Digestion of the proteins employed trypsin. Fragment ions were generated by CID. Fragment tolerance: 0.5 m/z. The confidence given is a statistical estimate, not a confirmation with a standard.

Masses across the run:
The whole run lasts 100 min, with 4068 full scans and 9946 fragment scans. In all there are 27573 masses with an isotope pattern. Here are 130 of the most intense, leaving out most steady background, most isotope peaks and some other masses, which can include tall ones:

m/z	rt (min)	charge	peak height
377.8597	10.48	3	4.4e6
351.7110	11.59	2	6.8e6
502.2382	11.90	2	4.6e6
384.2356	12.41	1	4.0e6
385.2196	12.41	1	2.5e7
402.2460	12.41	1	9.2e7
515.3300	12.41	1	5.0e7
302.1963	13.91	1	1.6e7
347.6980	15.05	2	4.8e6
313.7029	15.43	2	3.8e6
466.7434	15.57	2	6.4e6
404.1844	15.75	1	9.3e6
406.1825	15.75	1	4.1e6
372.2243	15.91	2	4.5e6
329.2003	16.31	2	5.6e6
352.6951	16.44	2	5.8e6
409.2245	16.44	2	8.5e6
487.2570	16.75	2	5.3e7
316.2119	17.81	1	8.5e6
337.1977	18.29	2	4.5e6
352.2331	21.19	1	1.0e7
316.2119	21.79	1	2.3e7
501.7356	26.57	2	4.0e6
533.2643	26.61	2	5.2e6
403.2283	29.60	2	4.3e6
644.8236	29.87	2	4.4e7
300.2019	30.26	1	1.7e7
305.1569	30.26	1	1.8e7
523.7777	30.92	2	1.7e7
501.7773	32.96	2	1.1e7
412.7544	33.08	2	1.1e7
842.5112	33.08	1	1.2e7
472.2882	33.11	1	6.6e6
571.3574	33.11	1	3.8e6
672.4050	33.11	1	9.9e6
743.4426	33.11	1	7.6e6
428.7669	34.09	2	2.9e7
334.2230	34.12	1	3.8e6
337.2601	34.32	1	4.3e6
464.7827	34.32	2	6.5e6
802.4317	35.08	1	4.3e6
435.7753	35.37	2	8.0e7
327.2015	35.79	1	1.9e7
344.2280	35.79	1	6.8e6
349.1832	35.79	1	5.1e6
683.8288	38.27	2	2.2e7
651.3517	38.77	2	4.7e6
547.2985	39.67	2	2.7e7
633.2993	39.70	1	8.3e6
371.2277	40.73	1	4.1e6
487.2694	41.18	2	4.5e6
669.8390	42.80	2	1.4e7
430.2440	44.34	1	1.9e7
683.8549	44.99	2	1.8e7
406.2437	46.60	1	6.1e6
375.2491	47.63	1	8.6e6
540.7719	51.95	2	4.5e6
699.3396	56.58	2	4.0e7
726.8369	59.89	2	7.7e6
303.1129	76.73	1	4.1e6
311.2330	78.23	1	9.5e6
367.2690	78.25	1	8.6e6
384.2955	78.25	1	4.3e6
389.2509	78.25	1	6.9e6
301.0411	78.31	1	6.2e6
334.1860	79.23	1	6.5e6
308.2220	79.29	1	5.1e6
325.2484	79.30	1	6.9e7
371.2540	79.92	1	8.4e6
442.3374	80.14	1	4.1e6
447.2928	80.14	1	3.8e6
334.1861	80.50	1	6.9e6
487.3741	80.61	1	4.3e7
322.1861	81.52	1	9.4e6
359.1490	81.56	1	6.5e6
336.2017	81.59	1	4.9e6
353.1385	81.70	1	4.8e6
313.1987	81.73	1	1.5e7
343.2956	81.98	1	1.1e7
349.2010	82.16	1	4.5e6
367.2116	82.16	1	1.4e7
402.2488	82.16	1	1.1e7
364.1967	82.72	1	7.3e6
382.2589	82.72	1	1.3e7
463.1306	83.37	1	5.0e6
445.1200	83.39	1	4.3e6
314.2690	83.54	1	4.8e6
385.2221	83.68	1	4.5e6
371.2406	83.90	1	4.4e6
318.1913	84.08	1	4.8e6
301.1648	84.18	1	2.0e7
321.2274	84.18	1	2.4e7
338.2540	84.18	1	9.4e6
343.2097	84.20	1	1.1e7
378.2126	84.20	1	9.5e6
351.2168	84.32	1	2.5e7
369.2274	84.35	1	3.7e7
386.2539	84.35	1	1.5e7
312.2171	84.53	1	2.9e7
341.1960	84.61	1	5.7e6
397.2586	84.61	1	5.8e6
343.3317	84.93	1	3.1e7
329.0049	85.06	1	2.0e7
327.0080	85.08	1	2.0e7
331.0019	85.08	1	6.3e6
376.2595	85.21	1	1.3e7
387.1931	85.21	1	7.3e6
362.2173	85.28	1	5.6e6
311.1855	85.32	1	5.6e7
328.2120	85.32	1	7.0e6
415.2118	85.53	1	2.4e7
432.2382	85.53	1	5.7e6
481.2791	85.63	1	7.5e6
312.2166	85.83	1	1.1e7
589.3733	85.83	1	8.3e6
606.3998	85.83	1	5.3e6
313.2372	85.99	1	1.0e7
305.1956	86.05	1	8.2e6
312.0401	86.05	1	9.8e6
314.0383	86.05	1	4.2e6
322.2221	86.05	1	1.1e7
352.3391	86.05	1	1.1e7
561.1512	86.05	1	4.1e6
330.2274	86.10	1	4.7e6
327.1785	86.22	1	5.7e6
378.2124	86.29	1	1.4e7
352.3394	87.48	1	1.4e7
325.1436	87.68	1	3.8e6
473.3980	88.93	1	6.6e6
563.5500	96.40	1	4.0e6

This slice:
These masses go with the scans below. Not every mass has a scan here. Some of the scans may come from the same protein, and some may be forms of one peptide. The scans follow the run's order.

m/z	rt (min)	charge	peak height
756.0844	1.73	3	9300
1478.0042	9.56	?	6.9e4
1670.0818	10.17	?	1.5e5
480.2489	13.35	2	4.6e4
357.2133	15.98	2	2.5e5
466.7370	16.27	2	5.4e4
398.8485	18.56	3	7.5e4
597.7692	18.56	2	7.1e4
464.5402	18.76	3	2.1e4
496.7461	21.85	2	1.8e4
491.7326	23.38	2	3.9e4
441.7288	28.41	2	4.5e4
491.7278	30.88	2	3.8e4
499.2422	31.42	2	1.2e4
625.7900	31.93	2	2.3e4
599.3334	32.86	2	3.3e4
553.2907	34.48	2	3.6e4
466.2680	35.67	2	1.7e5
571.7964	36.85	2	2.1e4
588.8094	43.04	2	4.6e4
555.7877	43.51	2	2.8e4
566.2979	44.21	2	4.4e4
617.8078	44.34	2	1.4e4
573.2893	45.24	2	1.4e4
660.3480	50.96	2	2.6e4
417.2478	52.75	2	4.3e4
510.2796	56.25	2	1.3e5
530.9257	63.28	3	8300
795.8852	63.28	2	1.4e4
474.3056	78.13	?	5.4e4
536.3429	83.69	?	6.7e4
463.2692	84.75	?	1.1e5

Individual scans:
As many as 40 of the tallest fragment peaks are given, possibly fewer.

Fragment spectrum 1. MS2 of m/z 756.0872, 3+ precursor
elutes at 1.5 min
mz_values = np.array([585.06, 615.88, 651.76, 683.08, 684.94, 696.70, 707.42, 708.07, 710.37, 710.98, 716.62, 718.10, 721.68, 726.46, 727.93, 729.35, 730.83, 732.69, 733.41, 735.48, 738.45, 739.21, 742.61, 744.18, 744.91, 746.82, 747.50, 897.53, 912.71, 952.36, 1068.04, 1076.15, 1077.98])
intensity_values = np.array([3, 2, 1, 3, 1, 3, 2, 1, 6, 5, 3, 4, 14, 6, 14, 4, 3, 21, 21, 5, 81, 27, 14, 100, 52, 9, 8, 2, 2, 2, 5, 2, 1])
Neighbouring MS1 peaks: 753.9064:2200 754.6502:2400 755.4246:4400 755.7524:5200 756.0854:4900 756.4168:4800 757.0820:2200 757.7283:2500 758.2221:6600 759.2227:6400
Identified fragments: nothing assigned
Peptide call: none found

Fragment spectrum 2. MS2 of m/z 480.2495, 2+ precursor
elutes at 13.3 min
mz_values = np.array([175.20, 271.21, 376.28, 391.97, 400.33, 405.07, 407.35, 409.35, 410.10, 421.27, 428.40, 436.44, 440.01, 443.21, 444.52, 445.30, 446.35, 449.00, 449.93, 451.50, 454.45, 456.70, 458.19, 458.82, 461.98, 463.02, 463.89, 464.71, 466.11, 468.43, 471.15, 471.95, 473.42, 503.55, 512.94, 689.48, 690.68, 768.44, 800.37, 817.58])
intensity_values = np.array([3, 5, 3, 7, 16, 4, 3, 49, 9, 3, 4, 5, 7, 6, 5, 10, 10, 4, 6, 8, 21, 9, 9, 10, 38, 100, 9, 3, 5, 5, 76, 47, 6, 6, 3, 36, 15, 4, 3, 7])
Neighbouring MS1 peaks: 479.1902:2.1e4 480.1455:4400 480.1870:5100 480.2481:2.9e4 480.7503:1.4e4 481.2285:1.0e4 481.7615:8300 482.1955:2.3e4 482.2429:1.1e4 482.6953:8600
Identified fragments:
175.20: y1 +R
503.55: y4 +NTL
689.48: y6 +GE
817.58: y7 +Q
409.35: y7++
400.33: y7-H2O++
768.44: b8-NH3
471.15: prec-H2O++
690.68: y6 isotope
Peptide call: AAQGENTLR - near certain

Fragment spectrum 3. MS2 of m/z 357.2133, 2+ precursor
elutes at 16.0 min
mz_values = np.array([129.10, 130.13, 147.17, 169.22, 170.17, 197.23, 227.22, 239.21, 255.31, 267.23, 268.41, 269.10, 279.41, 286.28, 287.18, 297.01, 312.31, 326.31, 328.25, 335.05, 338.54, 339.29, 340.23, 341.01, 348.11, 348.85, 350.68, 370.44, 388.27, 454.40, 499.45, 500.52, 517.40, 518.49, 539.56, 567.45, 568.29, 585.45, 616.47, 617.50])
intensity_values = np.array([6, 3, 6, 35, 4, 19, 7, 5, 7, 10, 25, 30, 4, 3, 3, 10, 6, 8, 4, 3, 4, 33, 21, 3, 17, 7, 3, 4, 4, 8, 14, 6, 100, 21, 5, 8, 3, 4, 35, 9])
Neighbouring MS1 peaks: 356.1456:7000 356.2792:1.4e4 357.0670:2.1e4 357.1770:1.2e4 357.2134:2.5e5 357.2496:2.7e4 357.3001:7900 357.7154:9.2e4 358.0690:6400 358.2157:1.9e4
Identified fragments: nothing assigned
Peptide call: unidentified

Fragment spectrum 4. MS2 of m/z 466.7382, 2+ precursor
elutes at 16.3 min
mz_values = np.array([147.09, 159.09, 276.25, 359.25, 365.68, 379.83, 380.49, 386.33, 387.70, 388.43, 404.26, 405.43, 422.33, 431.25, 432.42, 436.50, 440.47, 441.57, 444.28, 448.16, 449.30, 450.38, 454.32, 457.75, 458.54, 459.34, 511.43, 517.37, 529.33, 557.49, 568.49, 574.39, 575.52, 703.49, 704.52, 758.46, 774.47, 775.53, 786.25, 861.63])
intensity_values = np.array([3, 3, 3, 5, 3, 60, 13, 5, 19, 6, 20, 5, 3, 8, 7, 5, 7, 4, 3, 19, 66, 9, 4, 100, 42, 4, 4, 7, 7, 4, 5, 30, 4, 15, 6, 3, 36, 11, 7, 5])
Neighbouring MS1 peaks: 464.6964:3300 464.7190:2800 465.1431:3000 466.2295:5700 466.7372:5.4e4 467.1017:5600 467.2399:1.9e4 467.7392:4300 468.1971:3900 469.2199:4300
Identified fragments:
147.09: y1 +K
276.25: y2 +E
404.26: y4 +GA
517.37: y5 +I
574.39: y6 +G
703.49: y7 +E
774.47: y8 +A
387.70: y8++
861.63: y9 +S
431.25: y9++
159.09: b2 +AS
359.25: b4 +AE
529.33: b6 +GI
386.33: y4-H2O
511.43: b6-H2O
568.49: b7-H2O
758.46: a9
457.75: prec-H2O++
405.43: y4 isotope
575.52: y6 isotope
704.52: y7 isotope
775.53: y8 isotope
Peptide call: ASAEGIGAEK - near certain

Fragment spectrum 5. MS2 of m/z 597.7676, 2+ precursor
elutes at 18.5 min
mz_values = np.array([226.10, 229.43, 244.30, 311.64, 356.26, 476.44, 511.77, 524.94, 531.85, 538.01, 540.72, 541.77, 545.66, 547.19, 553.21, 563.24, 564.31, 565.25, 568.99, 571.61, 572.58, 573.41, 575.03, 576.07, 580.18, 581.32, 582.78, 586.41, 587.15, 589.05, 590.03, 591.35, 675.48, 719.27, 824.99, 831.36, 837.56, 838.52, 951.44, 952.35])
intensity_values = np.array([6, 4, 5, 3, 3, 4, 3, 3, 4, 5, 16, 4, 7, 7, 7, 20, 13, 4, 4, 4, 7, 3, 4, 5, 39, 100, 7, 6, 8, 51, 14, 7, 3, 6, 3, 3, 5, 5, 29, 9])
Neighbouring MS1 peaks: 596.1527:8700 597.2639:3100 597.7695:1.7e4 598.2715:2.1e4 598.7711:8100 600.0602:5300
Identified fragments:
591.35: y5
837.56: y7 +MD
951.44: y8 +N
540.72: y9++ +K
244.30: b2 +DK
719.27: b6
226.10: b2-H2O
586.41: b5-H2O
589.05: prec-H2O++
952.35: y8 isotope
Peptide call: DKNMDDVTEK - near certain

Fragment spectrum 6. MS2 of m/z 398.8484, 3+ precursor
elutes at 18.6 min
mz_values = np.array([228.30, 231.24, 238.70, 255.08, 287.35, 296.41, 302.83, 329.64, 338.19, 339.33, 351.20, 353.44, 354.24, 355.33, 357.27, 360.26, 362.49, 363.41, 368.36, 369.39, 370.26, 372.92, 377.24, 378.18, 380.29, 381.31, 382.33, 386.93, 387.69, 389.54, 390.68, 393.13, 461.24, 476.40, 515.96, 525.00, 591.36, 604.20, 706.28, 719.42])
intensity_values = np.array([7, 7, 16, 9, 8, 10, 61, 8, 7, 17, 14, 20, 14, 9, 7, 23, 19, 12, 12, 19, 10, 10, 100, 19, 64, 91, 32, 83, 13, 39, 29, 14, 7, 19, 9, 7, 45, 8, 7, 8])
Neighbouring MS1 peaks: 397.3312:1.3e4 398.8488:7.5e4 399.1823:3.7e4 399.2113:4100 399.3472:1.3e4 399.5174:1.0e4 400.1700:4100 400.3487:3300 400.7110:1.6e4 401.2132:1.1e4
Identified fragments:
377.24: y3 +TEK
238.70: y4++ +V
591.36: y5 +D
296.41: y5++
706.28: y6 +D
604.20: b5
302.83: b5++
719.42: b6 +D
525.00: b9++ +VTE
351.20: b6-H2O++
515.96: b9-H2O++
461.24: a4
360.26: b6++ or y3-NH3
476.40: y4 or y8++
393.13: prec-H2O+++
378.18: y3 isotope
Peptide call: DKNMDDVTEK - near certain

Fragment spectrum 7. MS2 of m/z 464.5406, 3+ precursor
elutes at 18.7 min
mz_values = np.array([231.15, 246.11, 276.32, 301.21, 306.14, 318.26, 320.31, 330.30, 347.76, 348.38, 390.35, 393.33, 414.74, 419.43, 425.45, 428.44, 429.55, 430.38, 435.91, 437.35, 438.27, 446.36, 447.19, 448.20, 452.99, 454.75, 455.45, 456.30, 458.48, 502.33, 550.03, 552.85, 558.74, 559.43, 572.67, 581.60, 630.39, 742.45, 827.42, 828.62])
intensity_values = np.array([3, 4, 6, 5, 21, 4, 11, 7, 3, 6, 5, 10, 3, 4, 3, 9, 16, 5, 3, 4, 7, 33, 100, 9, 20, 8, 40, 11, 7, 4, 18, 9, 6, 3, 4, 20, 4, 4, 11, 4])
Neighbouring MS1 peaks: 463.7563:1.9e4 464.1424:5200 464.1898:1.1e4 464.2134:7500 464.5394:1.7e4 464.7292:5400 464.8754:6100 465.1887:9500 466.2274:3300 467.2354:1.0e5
Identified fragments: nothing assigned
Peptide call: unassigned

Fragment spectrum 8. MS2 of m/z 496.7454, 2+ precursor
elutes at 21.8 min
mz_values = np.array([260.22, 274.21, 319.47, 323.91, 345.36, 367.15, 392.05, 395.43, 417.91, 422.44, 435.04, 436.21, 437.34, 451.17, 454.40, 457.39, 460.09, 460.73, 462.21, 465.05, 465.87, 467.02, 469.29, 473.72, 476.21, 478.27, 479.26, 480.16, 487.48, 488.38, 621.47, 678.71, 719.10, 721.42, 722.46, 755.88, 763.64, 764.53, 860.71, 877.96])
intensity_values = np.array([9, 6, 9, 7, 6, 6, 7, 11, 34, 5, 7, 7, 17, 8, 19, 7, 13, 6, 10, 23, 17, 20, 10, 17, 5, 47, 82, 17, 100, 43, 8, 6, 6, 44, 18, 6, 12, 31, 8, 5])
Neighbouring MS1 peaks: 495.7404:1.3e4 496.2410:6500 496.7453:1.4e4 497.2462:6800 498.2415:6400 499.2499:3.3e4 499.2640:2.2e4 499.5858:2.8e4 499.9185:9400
Identified fragments:
274.21: y2 +VR
345.36: y3 +A
460.09: y4 +D
721.42: y6 +NM[Oxidation]
417.91: y7++ +I
437.34: y8-H2O++
487.48: prec-H2O++
722.46: y6 isotope
Peptide call: TGINM[Oxidation]DAVR - near certain

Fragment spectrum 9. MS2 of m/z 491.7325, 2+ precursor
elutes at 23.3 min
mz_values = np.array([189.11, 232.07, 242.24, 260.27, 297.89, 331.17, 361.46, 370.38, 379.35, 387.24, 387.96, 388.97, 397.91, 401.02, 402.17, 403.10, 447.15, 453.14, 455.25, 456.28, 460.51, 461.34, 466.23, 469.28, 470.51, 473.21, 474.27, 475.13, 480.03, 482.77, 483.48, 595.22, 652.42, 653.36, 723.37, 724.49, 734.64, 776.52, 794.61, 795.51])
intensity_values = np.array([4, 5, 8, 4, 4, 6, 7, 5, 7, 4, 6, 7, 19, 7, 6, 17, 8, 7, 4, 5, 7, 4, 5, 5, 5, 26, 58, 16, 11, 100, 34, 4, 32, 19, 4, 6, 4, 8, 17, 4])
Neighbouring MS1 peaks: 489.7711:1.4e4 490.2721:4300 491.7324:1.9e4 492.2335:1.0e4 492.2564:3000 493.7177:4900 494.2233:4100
Identified fragments:
379.35: y3 +FGR
652.42: y6 +GTD
794.61: y8 +AA
397.91: y8++
189.11: b2 +ST
260.27: b3 +A
331.17: b4 +A
776.52: y8-H2O
242.24: b3-H2O
370.38: b5-H2O
482.77: prec-H2O++
795.51: y8 isotope
Peptide call: STAAGTDFGR - near certain

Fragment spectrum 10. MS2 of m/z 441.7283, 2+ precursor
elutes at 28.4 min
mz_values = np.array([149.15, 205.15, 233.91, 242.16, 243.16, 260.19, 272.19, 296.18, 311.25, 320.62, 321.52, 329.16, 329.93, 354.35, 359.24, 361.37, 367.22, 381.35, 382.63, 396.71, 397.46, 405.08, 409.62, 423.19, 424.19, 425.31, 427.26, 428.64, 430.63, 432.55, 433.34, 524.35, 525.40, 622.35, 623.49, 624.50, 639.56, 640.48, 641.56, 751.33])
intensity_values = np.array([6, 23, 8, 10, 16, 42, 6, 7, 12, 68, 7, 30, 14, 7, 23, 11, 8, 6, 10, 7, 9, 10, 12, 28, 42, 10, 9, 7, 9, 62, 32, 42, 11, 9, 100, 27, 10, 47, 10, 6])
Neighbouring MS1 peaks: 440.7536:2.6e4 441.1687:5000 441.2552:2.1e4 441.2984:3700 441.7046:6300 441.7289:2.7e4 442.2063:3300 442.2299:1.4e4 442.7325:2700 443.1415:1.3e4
Identified fragments:
361.37: y3 +VSR
524.35: y4 +Y
623.49: y5 +V
751.33: y6 +Q
260.19: b2 +MQ
359.24: b3 +V
367.22: y6-H2O++
242.16: b2-H2O
243.16: b2-NH3
432.55: prec-H2O++
525.40: y4 isotope
624.50: y5 isotope
Peptide call: MQVYVSR - very likely

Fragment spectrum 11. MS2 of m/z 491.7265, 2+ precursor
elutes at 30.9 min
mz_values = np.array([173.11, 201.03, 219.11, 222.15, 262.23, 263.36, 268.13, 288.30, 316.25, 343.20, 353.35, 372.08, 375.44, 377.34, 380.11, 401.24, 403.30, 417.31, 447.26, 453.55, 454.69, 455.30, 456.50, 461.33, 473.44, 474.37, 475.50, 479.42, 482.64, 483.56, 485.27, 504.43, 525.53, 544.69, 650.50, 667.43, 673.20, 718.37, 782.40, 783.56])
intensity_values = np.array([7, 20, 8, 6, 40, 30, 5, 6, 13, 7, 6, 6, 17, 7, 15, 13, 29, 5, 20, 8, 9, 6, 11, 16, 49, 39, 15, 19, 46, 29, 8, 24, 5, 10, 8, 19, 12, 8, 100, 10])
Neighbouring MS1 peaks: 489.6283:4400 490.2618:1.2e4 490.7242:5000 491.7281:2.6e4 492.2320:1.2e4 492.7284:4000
Identified fragments:
375.44: y3 +SLR
504.43: y4 +E
667.43: y5 +Y
782.40: y6 +D
456.50: y7++ +E
201.03: b2 +AE
316.25: b3 +D
479.42: b4 +Y
650.50: y5-NH3
461.33: b4-H2O
173.11: a2
482.64: prec-H2O++
783.56: y6 isotope
Peptide call: AEDYESLR - near certain

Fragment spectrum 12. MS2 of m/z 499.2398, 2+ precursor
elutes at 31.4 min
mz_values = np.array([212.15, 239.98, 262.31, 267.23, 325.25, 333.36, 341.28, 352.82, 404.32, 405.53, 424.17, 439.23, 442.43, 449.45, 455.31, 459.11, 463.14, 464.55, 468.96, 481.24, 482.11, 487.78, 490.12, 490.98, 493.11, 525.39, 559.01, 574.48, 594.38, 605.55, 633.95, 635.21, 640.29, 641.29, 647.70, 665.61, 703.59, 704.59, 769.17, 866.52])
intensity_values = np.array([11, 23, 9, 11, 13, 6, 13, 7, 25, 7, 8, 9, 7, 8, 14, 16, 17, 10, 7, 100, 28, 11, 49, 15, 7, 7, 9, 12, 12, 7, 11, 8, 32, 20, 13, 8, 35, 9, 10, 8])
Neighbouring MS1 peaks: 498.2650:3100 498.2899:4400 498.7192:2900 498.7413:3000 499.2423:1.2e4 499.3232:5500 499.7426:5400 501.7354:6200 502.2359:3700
Identified fragments:
262.31: y2 +SR
333.36: y3 +A
404.32: y4 +A
574.48: y6 +GI
703.59: y7 +E
866.52: y8 +Y
424.17: b3 +MYE
481.24: b4 +G
594.38: b5 +I
267.23: a2
490.12: prec-H2O++
482.11: b4 isotope
704.59: y7 isotope
Peptide call: MYEGIAASR - very likely

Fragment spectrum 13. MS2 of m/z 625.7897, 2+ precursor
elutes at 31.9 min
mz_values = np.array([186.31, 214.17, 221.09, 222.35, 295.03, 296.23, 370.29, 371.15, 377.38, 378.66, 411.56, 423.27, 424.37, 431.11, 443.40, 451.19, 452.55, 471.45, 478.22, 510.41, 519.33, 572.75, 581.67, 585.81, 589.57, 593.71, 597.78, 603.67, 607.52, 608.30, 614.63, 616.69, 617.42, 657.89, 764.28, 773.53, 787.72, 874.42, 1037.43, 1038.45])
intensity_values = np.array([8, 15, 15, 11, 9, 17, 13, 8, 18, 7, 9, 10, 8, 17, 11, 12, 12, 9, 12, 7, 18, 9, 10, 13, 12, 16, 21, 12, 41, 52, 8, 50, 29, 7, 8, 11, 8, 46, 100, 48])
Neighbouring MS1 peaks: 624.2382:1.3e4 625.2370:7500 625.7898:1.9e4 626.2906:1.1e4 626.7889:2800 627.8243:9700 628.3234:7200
Identified fragments:
773.53: y7
874.42: y8 +T
1037.43: y9 +Y
519.33: y9++
214.17: b2 +NV
377.38: b3 +Y
478.22: b4 +T
510.41: y9-H2O++
186.31: a2
616.69: prec-H2O++
1038.45: y9 isotope
Peptide call: NVYTSSM[Oxidation]SFAK - very likely

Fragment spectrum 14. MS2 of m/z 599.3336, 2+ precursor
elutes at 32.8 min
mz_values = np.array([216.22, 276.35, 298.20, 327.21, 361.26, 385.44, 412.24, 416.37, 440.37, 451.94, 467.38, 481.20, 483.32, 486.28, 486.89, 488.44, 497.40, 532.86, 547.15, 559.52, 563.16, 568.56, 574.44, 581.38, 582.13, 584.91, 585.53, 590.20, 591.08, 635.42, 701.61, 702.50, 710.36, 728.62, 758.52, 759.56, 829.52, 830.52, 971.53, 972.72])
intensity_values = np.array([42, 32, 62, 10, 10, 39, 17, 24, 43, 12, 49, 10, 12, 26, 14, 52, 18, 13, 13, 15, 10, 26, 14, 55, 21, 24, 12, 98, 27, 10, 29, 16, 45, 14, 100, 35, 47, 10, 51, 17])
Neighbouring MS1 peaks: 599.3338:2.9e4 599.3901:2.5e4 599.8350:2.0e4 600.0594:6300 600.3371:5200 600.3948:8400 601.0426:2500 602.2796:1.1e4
Identified fragments:
276.35: y2 +TR
488.44: y4 +PD
701.61: y6 +VN
758.52: y7 +G
829.52: y8 +A
971.53: y10 +AA
486.28: y10++
298.20: b3 +IIA
440.37: b5 +AA
497.40: b6 +G
710.36: b8 +VN
412.24: a5
590.20: prec-H2O++
702.50: y6 isotope
759.56: y7 isotope
830.52: y8 isotope
972.72: y10 isotope
Peptide call: IIAAAGVNPDTR - near certain

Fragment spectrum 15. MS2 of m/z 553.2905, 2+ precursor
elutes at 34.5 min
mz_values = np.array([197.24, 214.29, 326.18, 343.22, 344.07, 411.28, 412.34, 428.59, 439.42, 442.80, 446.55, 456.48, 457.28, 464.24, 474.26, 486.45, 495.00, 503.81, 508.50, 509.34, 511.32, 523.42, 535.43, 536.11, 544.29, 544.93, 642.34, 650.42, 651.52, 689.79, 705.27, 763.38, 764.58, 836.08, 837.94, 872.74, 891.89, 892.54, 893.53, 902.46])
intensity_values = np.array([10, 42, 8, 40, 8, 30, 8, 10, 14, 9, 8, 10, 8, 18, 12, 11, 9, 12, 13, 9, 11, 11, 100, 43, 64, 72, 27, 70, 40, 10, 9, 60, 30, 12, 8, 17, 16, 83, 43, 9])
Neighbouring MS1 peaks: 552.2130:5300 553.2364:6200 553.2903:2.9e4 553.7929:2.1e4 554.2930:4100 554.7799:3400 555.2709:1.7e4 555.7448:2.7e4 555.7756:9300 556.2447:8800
Identified fragments:
535.43: y5
650.42: y6 +D
763.38: y7 +L
892.54: y8 +E
503.81: y9++ +N
214.29: b2 +VN
343.22: b3 +E
495.00: y9-H2O++
197.24: b2-NH3
326.18: b3-NH3
439.42: b4-NH3
544.29: prec-H2O++
893.53: y8 isotope
Peptide call: VNELDSTLSK - near certain

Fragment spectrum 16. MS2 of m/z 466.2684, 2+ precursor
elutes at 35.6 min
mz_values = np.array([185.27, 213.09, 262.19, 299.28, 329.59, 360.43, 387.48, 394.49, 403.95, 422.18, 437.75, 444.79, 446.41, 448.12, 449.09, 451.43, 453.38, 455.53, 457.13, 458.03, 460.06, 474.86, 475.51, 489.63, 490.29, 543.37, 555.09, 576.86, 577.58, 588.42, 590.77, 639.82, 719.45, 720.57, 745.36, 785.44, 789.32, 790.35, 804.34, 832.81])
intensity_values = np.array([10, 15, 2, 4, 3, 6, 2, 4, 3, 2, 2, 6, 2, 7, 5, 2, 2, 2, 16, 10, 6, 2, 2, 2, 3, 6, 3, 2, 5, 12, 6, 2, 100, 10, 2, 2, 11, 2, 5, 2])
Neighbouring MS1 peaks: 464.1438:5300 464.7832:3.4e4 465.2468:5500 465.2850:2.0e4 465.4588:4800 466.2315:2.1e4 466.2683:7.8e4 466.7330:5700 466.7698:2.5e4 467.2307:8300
Identified fragments:
588.42: y6
719.45: y7 +M
360.43: y7++
213.09: b2 +VI
185.27: a2
720.57: y7 isotope
Peptide call: VIMIEAGAK - near certain

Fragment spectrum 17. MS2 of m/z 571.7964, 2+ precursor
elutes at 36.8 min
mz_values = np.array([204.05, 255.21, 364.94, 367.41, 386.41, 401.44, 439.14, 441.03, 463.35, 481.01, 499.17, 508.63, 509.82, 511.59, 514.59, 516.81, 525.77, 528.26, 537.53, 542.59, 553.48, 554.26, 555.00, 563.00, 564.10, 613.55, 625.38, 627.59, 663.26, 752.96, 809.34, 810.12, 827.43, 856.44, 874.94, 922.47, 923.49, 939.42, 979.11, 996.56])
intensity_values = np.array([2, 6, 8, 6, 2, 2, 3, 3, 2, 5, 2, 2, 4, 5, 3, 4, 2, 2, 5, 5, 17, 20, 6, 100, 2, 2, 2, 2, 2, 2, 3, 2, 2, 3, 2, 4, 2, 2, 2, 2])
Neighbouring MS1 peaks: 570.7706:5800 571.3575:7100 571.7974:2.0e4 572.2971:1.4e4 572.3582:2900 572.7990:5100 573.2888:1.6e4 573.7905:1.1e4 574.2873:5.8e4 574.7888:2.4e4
Identified fragments:
204.05: y2 +GK
856.44: y7
663.26: b6
939.42: b8 +YI
499.17: b5-NH3
809.34: b7-NH3
922.47: b8-NH3
563.00: prec-H2O++
923.49: b8-NH3 isotope
Peptide call: QASQTFYIGK - very likely

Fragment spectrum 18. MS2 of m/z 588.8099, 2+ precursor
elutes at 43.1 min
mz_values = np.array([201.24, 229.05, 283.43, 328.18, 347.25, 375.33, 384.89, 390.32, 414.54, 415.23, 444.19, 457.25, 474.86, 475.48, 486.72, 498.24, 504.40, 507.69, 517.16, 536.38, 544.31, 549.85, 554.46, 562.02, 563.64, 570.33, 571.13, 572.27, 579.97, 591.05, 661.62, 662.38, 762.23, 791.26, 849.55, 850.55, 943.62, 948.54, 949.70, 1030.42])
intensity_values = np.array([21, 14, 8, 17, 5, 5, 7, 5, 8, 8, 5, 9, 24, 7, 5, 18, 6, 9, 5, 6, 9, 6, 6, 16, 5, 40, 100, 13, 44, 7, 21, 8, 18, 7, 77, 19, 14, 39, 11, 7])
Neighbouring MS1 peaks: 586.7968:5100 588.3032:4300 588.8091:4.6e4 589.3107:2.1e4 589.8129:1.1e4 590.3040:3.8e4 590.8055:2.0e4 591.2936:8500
Identified fragments:
347.25: y3 +ISK
475.48: y4 +Q
661.62: y6 +GE
762.23: y7 +T
849.55: y8 +S
948.54: y9 +V
474.86: y9++
229.05: b2 +DL
328.18: b3 +V
415.23: b4 +S
943.62: b9
1030.42: b10 +S
457.25: y4-H2O
498.24: b5-H2O
201.24: a2
579.97: prec-H2O++
850.55: y8 isotope
949.70: y9 isotope
Peptide call: DLVSTGEQISK - near certain

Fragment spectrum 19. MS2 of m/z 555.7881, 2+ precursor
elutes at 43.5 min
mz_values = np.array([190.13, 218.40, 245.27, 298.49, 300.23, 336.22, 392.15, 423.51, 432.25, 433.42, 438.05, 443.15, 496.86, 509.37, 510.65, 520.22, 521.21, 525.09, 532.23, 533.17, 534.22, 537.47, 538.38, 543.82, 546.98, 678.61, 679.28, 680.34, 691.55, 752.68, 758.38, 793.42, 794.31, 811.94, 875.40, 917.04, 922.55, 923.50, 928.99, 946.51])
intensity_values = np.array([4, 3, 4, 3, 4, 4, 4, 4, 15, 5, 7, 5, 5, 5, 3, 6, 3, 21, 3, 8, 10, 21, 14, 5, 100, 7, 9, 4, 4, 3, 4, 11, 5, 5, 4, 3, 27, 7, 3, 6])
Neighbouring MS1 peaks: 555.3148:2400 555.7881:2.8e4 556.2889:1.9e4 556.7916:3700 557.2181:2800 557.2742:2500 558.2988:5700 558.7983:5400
Identified fragments:
432.25: y4
793.42: y7 +DFV
922.55: y8 +E
679.28: b6
300.23: b3-H2O
875.40: b8-H2O
946.51: b9-H2O
546.98: prec-H2O++
433.42: y4 isotope
680.34: b6 isotope
794.31: y7 isotope
923.50: y8 isotope
Peptide call: TSEDFVTIAK - near certain

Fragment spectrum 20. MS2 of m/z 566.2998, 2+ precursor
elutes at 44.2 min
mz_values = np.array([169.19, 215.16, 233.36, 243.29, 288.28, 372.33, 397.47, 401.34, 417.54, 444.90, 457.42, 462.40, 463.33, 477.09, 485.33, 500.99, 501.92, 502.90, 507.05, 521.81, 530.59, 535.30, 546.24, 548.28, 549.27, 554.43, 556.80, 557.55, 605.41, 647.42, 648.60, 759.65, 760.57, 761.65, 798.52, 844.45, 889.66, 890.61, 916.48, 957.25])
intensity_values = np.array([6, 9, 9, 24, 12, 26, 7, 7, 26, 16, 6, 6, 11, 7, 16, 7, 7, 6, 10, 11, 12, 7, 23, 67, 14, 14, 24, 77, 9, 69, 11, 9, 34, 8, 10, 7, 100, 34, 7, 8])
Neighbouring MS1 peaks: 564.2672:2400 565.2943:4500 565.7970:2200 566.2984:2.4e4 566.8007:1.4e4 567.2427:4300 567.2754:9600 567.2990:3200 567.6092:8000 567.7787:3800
Identified fragments:
288.28: y2 +IR
417.54: y3 +E
546.24: y4 +E
647.42: y5 +T
760.57: y6 +I
889.66: y7 +E
243.29: b2 +LE
372.33: b3 +E
485.33: b4 +I
844.45: b7 +TEE
500.99: y8-H2O++
215.16: a2
457.42: a4
557.55: prec-H2O++
648.60: y5 isotope
761.65: y6 isotope
890.61: y7 isotope
Peptide call: LEEITEEIR - near certain

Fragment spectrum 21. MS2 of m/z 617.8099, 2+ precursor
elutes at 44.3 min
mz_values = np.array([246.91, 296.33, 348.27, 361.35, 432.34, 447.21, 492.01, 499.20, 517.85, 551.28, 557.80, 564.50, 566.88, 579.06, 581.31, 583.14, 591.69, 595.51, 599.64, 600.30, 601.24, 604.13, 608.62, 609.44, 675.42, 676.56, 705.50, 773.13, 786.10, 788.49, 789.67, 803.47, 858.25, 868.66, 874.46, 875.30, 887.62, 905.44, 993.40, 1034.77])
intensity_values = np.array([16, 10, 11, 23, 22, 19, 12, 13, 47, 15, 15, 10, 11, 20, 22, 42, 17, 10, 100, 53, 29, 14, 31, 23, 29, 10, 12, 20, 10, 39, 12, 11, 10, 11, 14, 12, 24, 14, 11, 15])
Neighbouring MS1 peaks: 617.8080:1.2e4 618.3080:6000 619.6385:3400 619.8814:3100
Identified fragments:
361.35: y3 +DAR
432.34: y4 +A
675.42: y6 +NE
788.49: y7 +I
887.62: y8 +V
1034.77: y9 +F
517.85: y9++
348.27: b3 +AEF
447.21: b4 +V
803.47: b7 +INE
874.46: b8 +A
608.62: prec-H2O++
676.56: y6 isotope
789.67: y7 isotope
Peptide call: AEFVINEADAR - near certain

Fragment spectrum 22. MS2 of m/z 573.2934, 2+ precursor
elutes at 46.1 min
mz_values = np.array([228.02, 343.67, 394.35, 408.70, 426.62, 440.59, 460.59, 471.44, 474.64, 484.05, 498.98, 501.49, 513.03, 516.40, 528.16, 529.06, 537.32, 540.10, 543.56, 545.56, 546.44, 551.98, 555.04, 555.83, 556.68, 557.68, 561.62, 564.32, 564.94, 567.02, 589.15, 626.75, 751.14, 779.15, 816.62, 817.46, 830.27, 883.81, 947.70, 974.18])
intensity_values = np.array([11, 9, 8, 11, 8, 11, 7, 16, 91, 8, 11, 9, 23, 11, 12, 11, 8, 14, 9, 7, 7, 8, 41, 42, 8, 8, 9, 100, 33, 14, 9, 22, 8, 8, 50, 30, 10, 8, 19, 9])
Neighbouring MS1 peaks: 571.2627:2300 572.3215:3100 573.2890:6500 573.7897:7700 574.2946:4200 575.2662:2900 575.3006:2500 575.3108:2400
Identified fragments: nothing assigned
Peptide call: no confident match

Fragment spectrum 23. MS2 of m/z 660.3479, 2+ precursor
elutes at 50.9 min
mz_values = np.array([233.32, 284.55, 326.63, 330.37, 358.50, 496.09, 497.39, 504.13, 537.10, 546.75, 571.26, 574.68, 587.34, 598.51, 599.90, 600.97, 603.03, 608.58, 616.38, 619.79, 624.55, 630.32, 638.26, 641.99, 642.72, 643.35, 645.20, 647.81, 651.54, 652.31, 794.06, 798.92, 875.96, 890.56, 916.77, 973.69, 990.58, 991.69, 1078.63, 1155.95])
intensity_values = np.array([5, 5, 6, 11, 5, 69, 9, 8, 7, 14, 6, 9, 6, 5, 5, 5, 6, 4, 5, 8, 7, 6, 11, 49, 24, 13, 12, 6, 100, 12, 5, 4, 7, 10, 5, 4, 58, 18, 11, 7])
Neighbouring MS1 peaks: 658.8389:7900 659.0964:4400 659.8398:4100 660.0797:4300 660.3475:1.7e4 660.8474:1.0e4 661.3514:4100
Identified fragments:
574.68: y5
990.58: y9
496.09: y9++
546.75: y10++ +T
603.03: y11++ +L
330.37: b3 +DLT
645.20: b6 +PSM
973.69: y9-NH3
497.39: b5-NH3
651.54: prec-H2O++
991.69: y9 isotope
Peptide call: DLTPSMTSQIVK - very likely

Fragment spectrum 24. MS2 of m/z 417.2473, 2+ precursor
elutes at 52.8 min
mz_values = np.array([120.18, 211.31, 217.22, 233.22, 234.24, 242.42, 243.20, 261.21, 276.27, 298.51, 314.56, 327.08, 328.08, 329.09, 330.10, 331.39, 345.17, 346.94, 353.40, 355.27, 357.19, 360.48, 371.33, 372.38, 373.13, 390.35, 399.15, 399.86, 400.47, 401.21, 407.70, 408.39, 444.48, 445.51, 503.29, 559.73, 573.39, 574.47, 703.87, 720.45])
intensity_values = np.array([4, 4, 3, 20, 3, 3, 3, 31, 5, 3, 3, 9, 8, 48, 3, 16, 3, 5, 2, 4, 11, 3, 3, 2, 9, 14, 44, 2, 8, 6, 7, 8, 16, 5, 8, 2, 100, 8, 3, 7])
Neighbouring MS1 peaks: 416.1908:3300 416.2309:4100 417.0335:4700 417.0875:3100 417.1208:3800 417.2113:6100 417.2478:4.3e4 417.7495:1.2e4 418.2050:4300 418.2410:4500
Identified fragments:
331.39: y3 +GVR
444.48: y4 +L
573.39: y5 +E
720.45: y6 +F
261.21: b2 +LF
390.35: b3 +E
503.29: b4 +L
233.22: a2
408.39: prec-H2O++
120.18: imm F
445.51: y4 isotope
574.47: y5 isotope
Peptide call: LFELGVR - very likely

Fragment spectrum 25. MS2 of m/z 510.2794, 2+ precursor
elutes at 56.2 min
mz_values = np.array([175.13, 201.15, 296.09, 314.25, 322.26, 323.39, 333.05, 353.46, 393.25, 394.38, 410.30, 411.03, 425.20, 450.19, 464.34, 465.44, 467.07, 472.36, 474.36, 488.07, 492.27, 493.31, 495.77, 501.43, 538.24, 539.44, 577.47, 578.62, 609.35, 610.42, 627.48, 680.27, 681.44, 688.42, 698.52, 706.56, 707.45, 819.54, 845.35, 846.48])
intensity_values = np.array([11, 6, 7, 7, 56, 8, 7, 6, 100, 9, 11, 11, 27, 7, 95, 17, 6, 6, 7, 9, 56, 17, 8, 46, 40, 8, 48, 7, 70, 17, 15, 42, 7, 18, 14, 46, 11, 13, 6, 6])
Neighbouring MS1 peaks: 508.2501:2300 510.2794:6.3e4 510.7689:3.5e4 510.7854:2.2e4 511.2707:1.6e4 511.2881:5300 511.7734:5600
Identified fragments:
175.13: y1 +R
322.26: y2 +F
393.25: y3 +A
464.34: y4 +A
577.47: y5 +L
706.56: y6 +E
819.54: y7 +I
410.30: y7++
201.15: b2 +EA
314.25: b3 +I
627.48: b6 +ELA
698.52: b7 +A
845.35: b8 +F
688.42: y6-H2O
296.09: b3-H2O
425.20: b4-H2O
609.35: b6-H2O
501.43: prec-H2O++
394.38: y3 isotope
465.44: y4 isotope
578.62: y5 isotope
610.42: b6-H2O isotope
707.45: y6 isotope
Peptide call: EAIELAAFR - near certain

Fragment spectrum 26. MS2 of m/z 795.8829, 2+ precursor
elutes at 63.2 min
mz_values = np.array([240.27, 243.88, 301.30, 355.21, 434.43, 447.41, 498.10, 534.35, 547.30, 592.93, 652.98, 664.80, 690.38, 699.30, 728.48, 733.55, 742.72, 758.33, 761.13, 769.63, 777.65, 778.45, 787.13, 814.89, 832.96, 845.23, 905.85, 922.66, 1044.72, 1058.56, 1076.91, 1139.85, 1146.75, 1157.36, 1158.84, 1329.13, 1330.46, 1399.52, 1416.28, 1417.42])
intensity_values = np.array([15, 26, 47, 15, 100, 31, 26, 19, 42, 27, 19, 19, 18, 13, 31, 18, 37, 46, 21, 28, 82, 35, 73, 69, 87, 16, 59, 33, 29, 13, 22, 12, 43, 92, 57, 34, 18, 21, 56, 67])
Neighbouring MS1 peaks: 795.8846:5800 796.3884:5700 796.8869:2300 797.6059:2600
Identified fragments:
434.43: y4
547.30: y5 +L
1146.75: y11
758.33: b7
845.23: b8 +S
1157.36: b11 +QAL
1058.56: y10-NH3
664.80: y13-H2O++
498.10: b5-H2O
1399.52: b14-NH3
787.13: prec-H2O++
Peptide call: DEVTALESQALDGSR - near certain

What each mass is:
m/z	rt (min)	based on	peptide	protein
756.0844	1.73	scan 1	unknown	-
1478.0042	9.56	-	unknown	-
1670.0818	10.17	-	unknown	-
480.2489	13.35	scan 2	AAQGENTLR	Uncharacterized protein YPO0396 (A0A1M6G3Y7)
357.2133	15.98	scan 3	unknown	-
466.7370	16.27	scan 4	ASAEGIGAEK	Carbamoyl-phosphate synthase large subunit (A0A1M5X469)
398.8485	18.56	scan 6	DKNMDDVTEK	pnp
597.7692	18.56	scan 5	DKNMDDVTEK	pnp
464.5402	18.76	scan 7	unknown	-
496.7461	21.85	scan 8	TGINM[Oxidation]DAVR	UPF0210 protein SAMN02745229_00422 (A0A1M5SWC4)
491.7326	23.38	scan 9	STAAGTDFGR	Uncharacterized protein (A0A1M5PLP1)
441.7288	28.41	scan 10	MQVYVSR	lysS
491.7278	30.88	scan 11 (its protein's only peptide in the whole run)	AEDYESLR	addA (rests on one peptide)
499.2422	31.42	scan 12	MYEGIAASR	Phosphoenolpyruvate-protein phosphotransferase (A0A1M5TQV7)
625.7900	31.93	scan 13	NVYTSSM[Oxidation]SFAK	Ig-like domain (Group 3) (A0A1M6C3D4)
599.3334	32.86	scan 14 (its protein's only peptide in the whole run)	IIAAAGVNPDTR	rpsM (rests on one peptide)
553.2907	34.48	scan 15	VNELDSTLSK	Uncharacterized protein (A0A1M5PLP1)
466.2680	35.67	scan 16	VIMIEAGAK	pnp
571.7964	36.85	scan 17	QASQTFYIGK	Uncharacterized protein YPO0396 (A0A1M6G3Y7)
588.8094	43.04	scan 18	DLVSTGEQISK	UPF0210 protein SAMN02745229_00422 (A0A1M5SWC4)
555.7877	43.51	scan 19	TSEDFVTIAK	UPF0210 protein SAMN02745229_00422 (A0A1M5SWC4)
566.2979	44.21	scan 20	LEEITEEIR	Uncharacterized protein YPO0396 (A0A1M6G3Y7)
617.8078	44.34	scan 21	AEFVINEADAR	DUF4132 domain-containing protein (A0A1M5ZTS7)
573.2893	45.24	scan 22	unknown	-
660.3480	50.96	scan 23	DLTPSMTSQIVK	Phosphoenolpyruvate-protein phosphotransferase (A0A1M5TQV7)
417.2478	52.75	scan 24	LFELGVR	Malonyl CoA-acyl carrier protein transacylase (A0A1M6BLF8)
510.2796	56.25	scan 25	EAIELAAFR	Malonyl CoA-acyl carrier protein transacylase (A0A1M6BLF8)
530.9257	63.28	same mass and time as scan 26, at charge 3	DEVTALESQALDGSR	Uncharacterized protein YPO0396 (A0A1M6G3Y7)
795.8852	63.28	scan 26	DEVTALESQALDGSR	Uncharacterized protein YPO0396 (A0A1M6G3Y7)
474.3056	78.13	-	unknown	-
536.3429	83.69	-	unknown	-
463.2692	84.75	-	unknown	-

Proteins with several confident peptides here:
- Scans 2, 17, 20 and 26: 4 peptides of Uncharacterized protein YPO0396 (SAMN02745229_04020, A0A1M6G3Y7, Butyrivibrio fibrisolvens). These scans cover residues 614-623, 715-723, 748-762 and 1036-1044 of its 1122 residues.
- Scans 5, 6 and 16: 2 peptides of Polyribonucleotide nucleotidyltransferase (pnp, A0A1M6CEG3, Butyrivibrio fibrisolvens). These scans cover residues 184-192 and 266-275 of its 698 residues.
- Scans 8, 18 and 19: 3 peptides of UPF0210 protein SAMN02745229_00422 (SAMN02745229_00422, A0A1M5SWC4, Butyrivibrio fibrisolvens). These scans cover residues 55-65, 91-100 and 157-165 of its 454 residues.
- Scans 9 and 15: 2 peptides of Uncharacterized protein (SAMN02745229_00030, A0A1M5PLP1, Butyrivibrio fibrisolvens). These scans cover residues 195-204 and 318-327 of its 1184 residues.
- Scans 12 and 23: 2 peptides of Phosphoenolpyruvate-protein phosphotransferase (SAMN02745229_00590, A0A1M5TQV7, Butyrivibrio fibrisolvens). These scans cover residues 1-9 and 159-170 of its 568 residues.
- Scans 24 and 25: 2 peptides of Malonyl CoA-acyl carrier protein transacylase (SAMN02745229_03180, A0A1M6BLF8, Butyrivibrio fibrisolvens). These scans cover residues 107-115 and 264-270 of its 319 residues.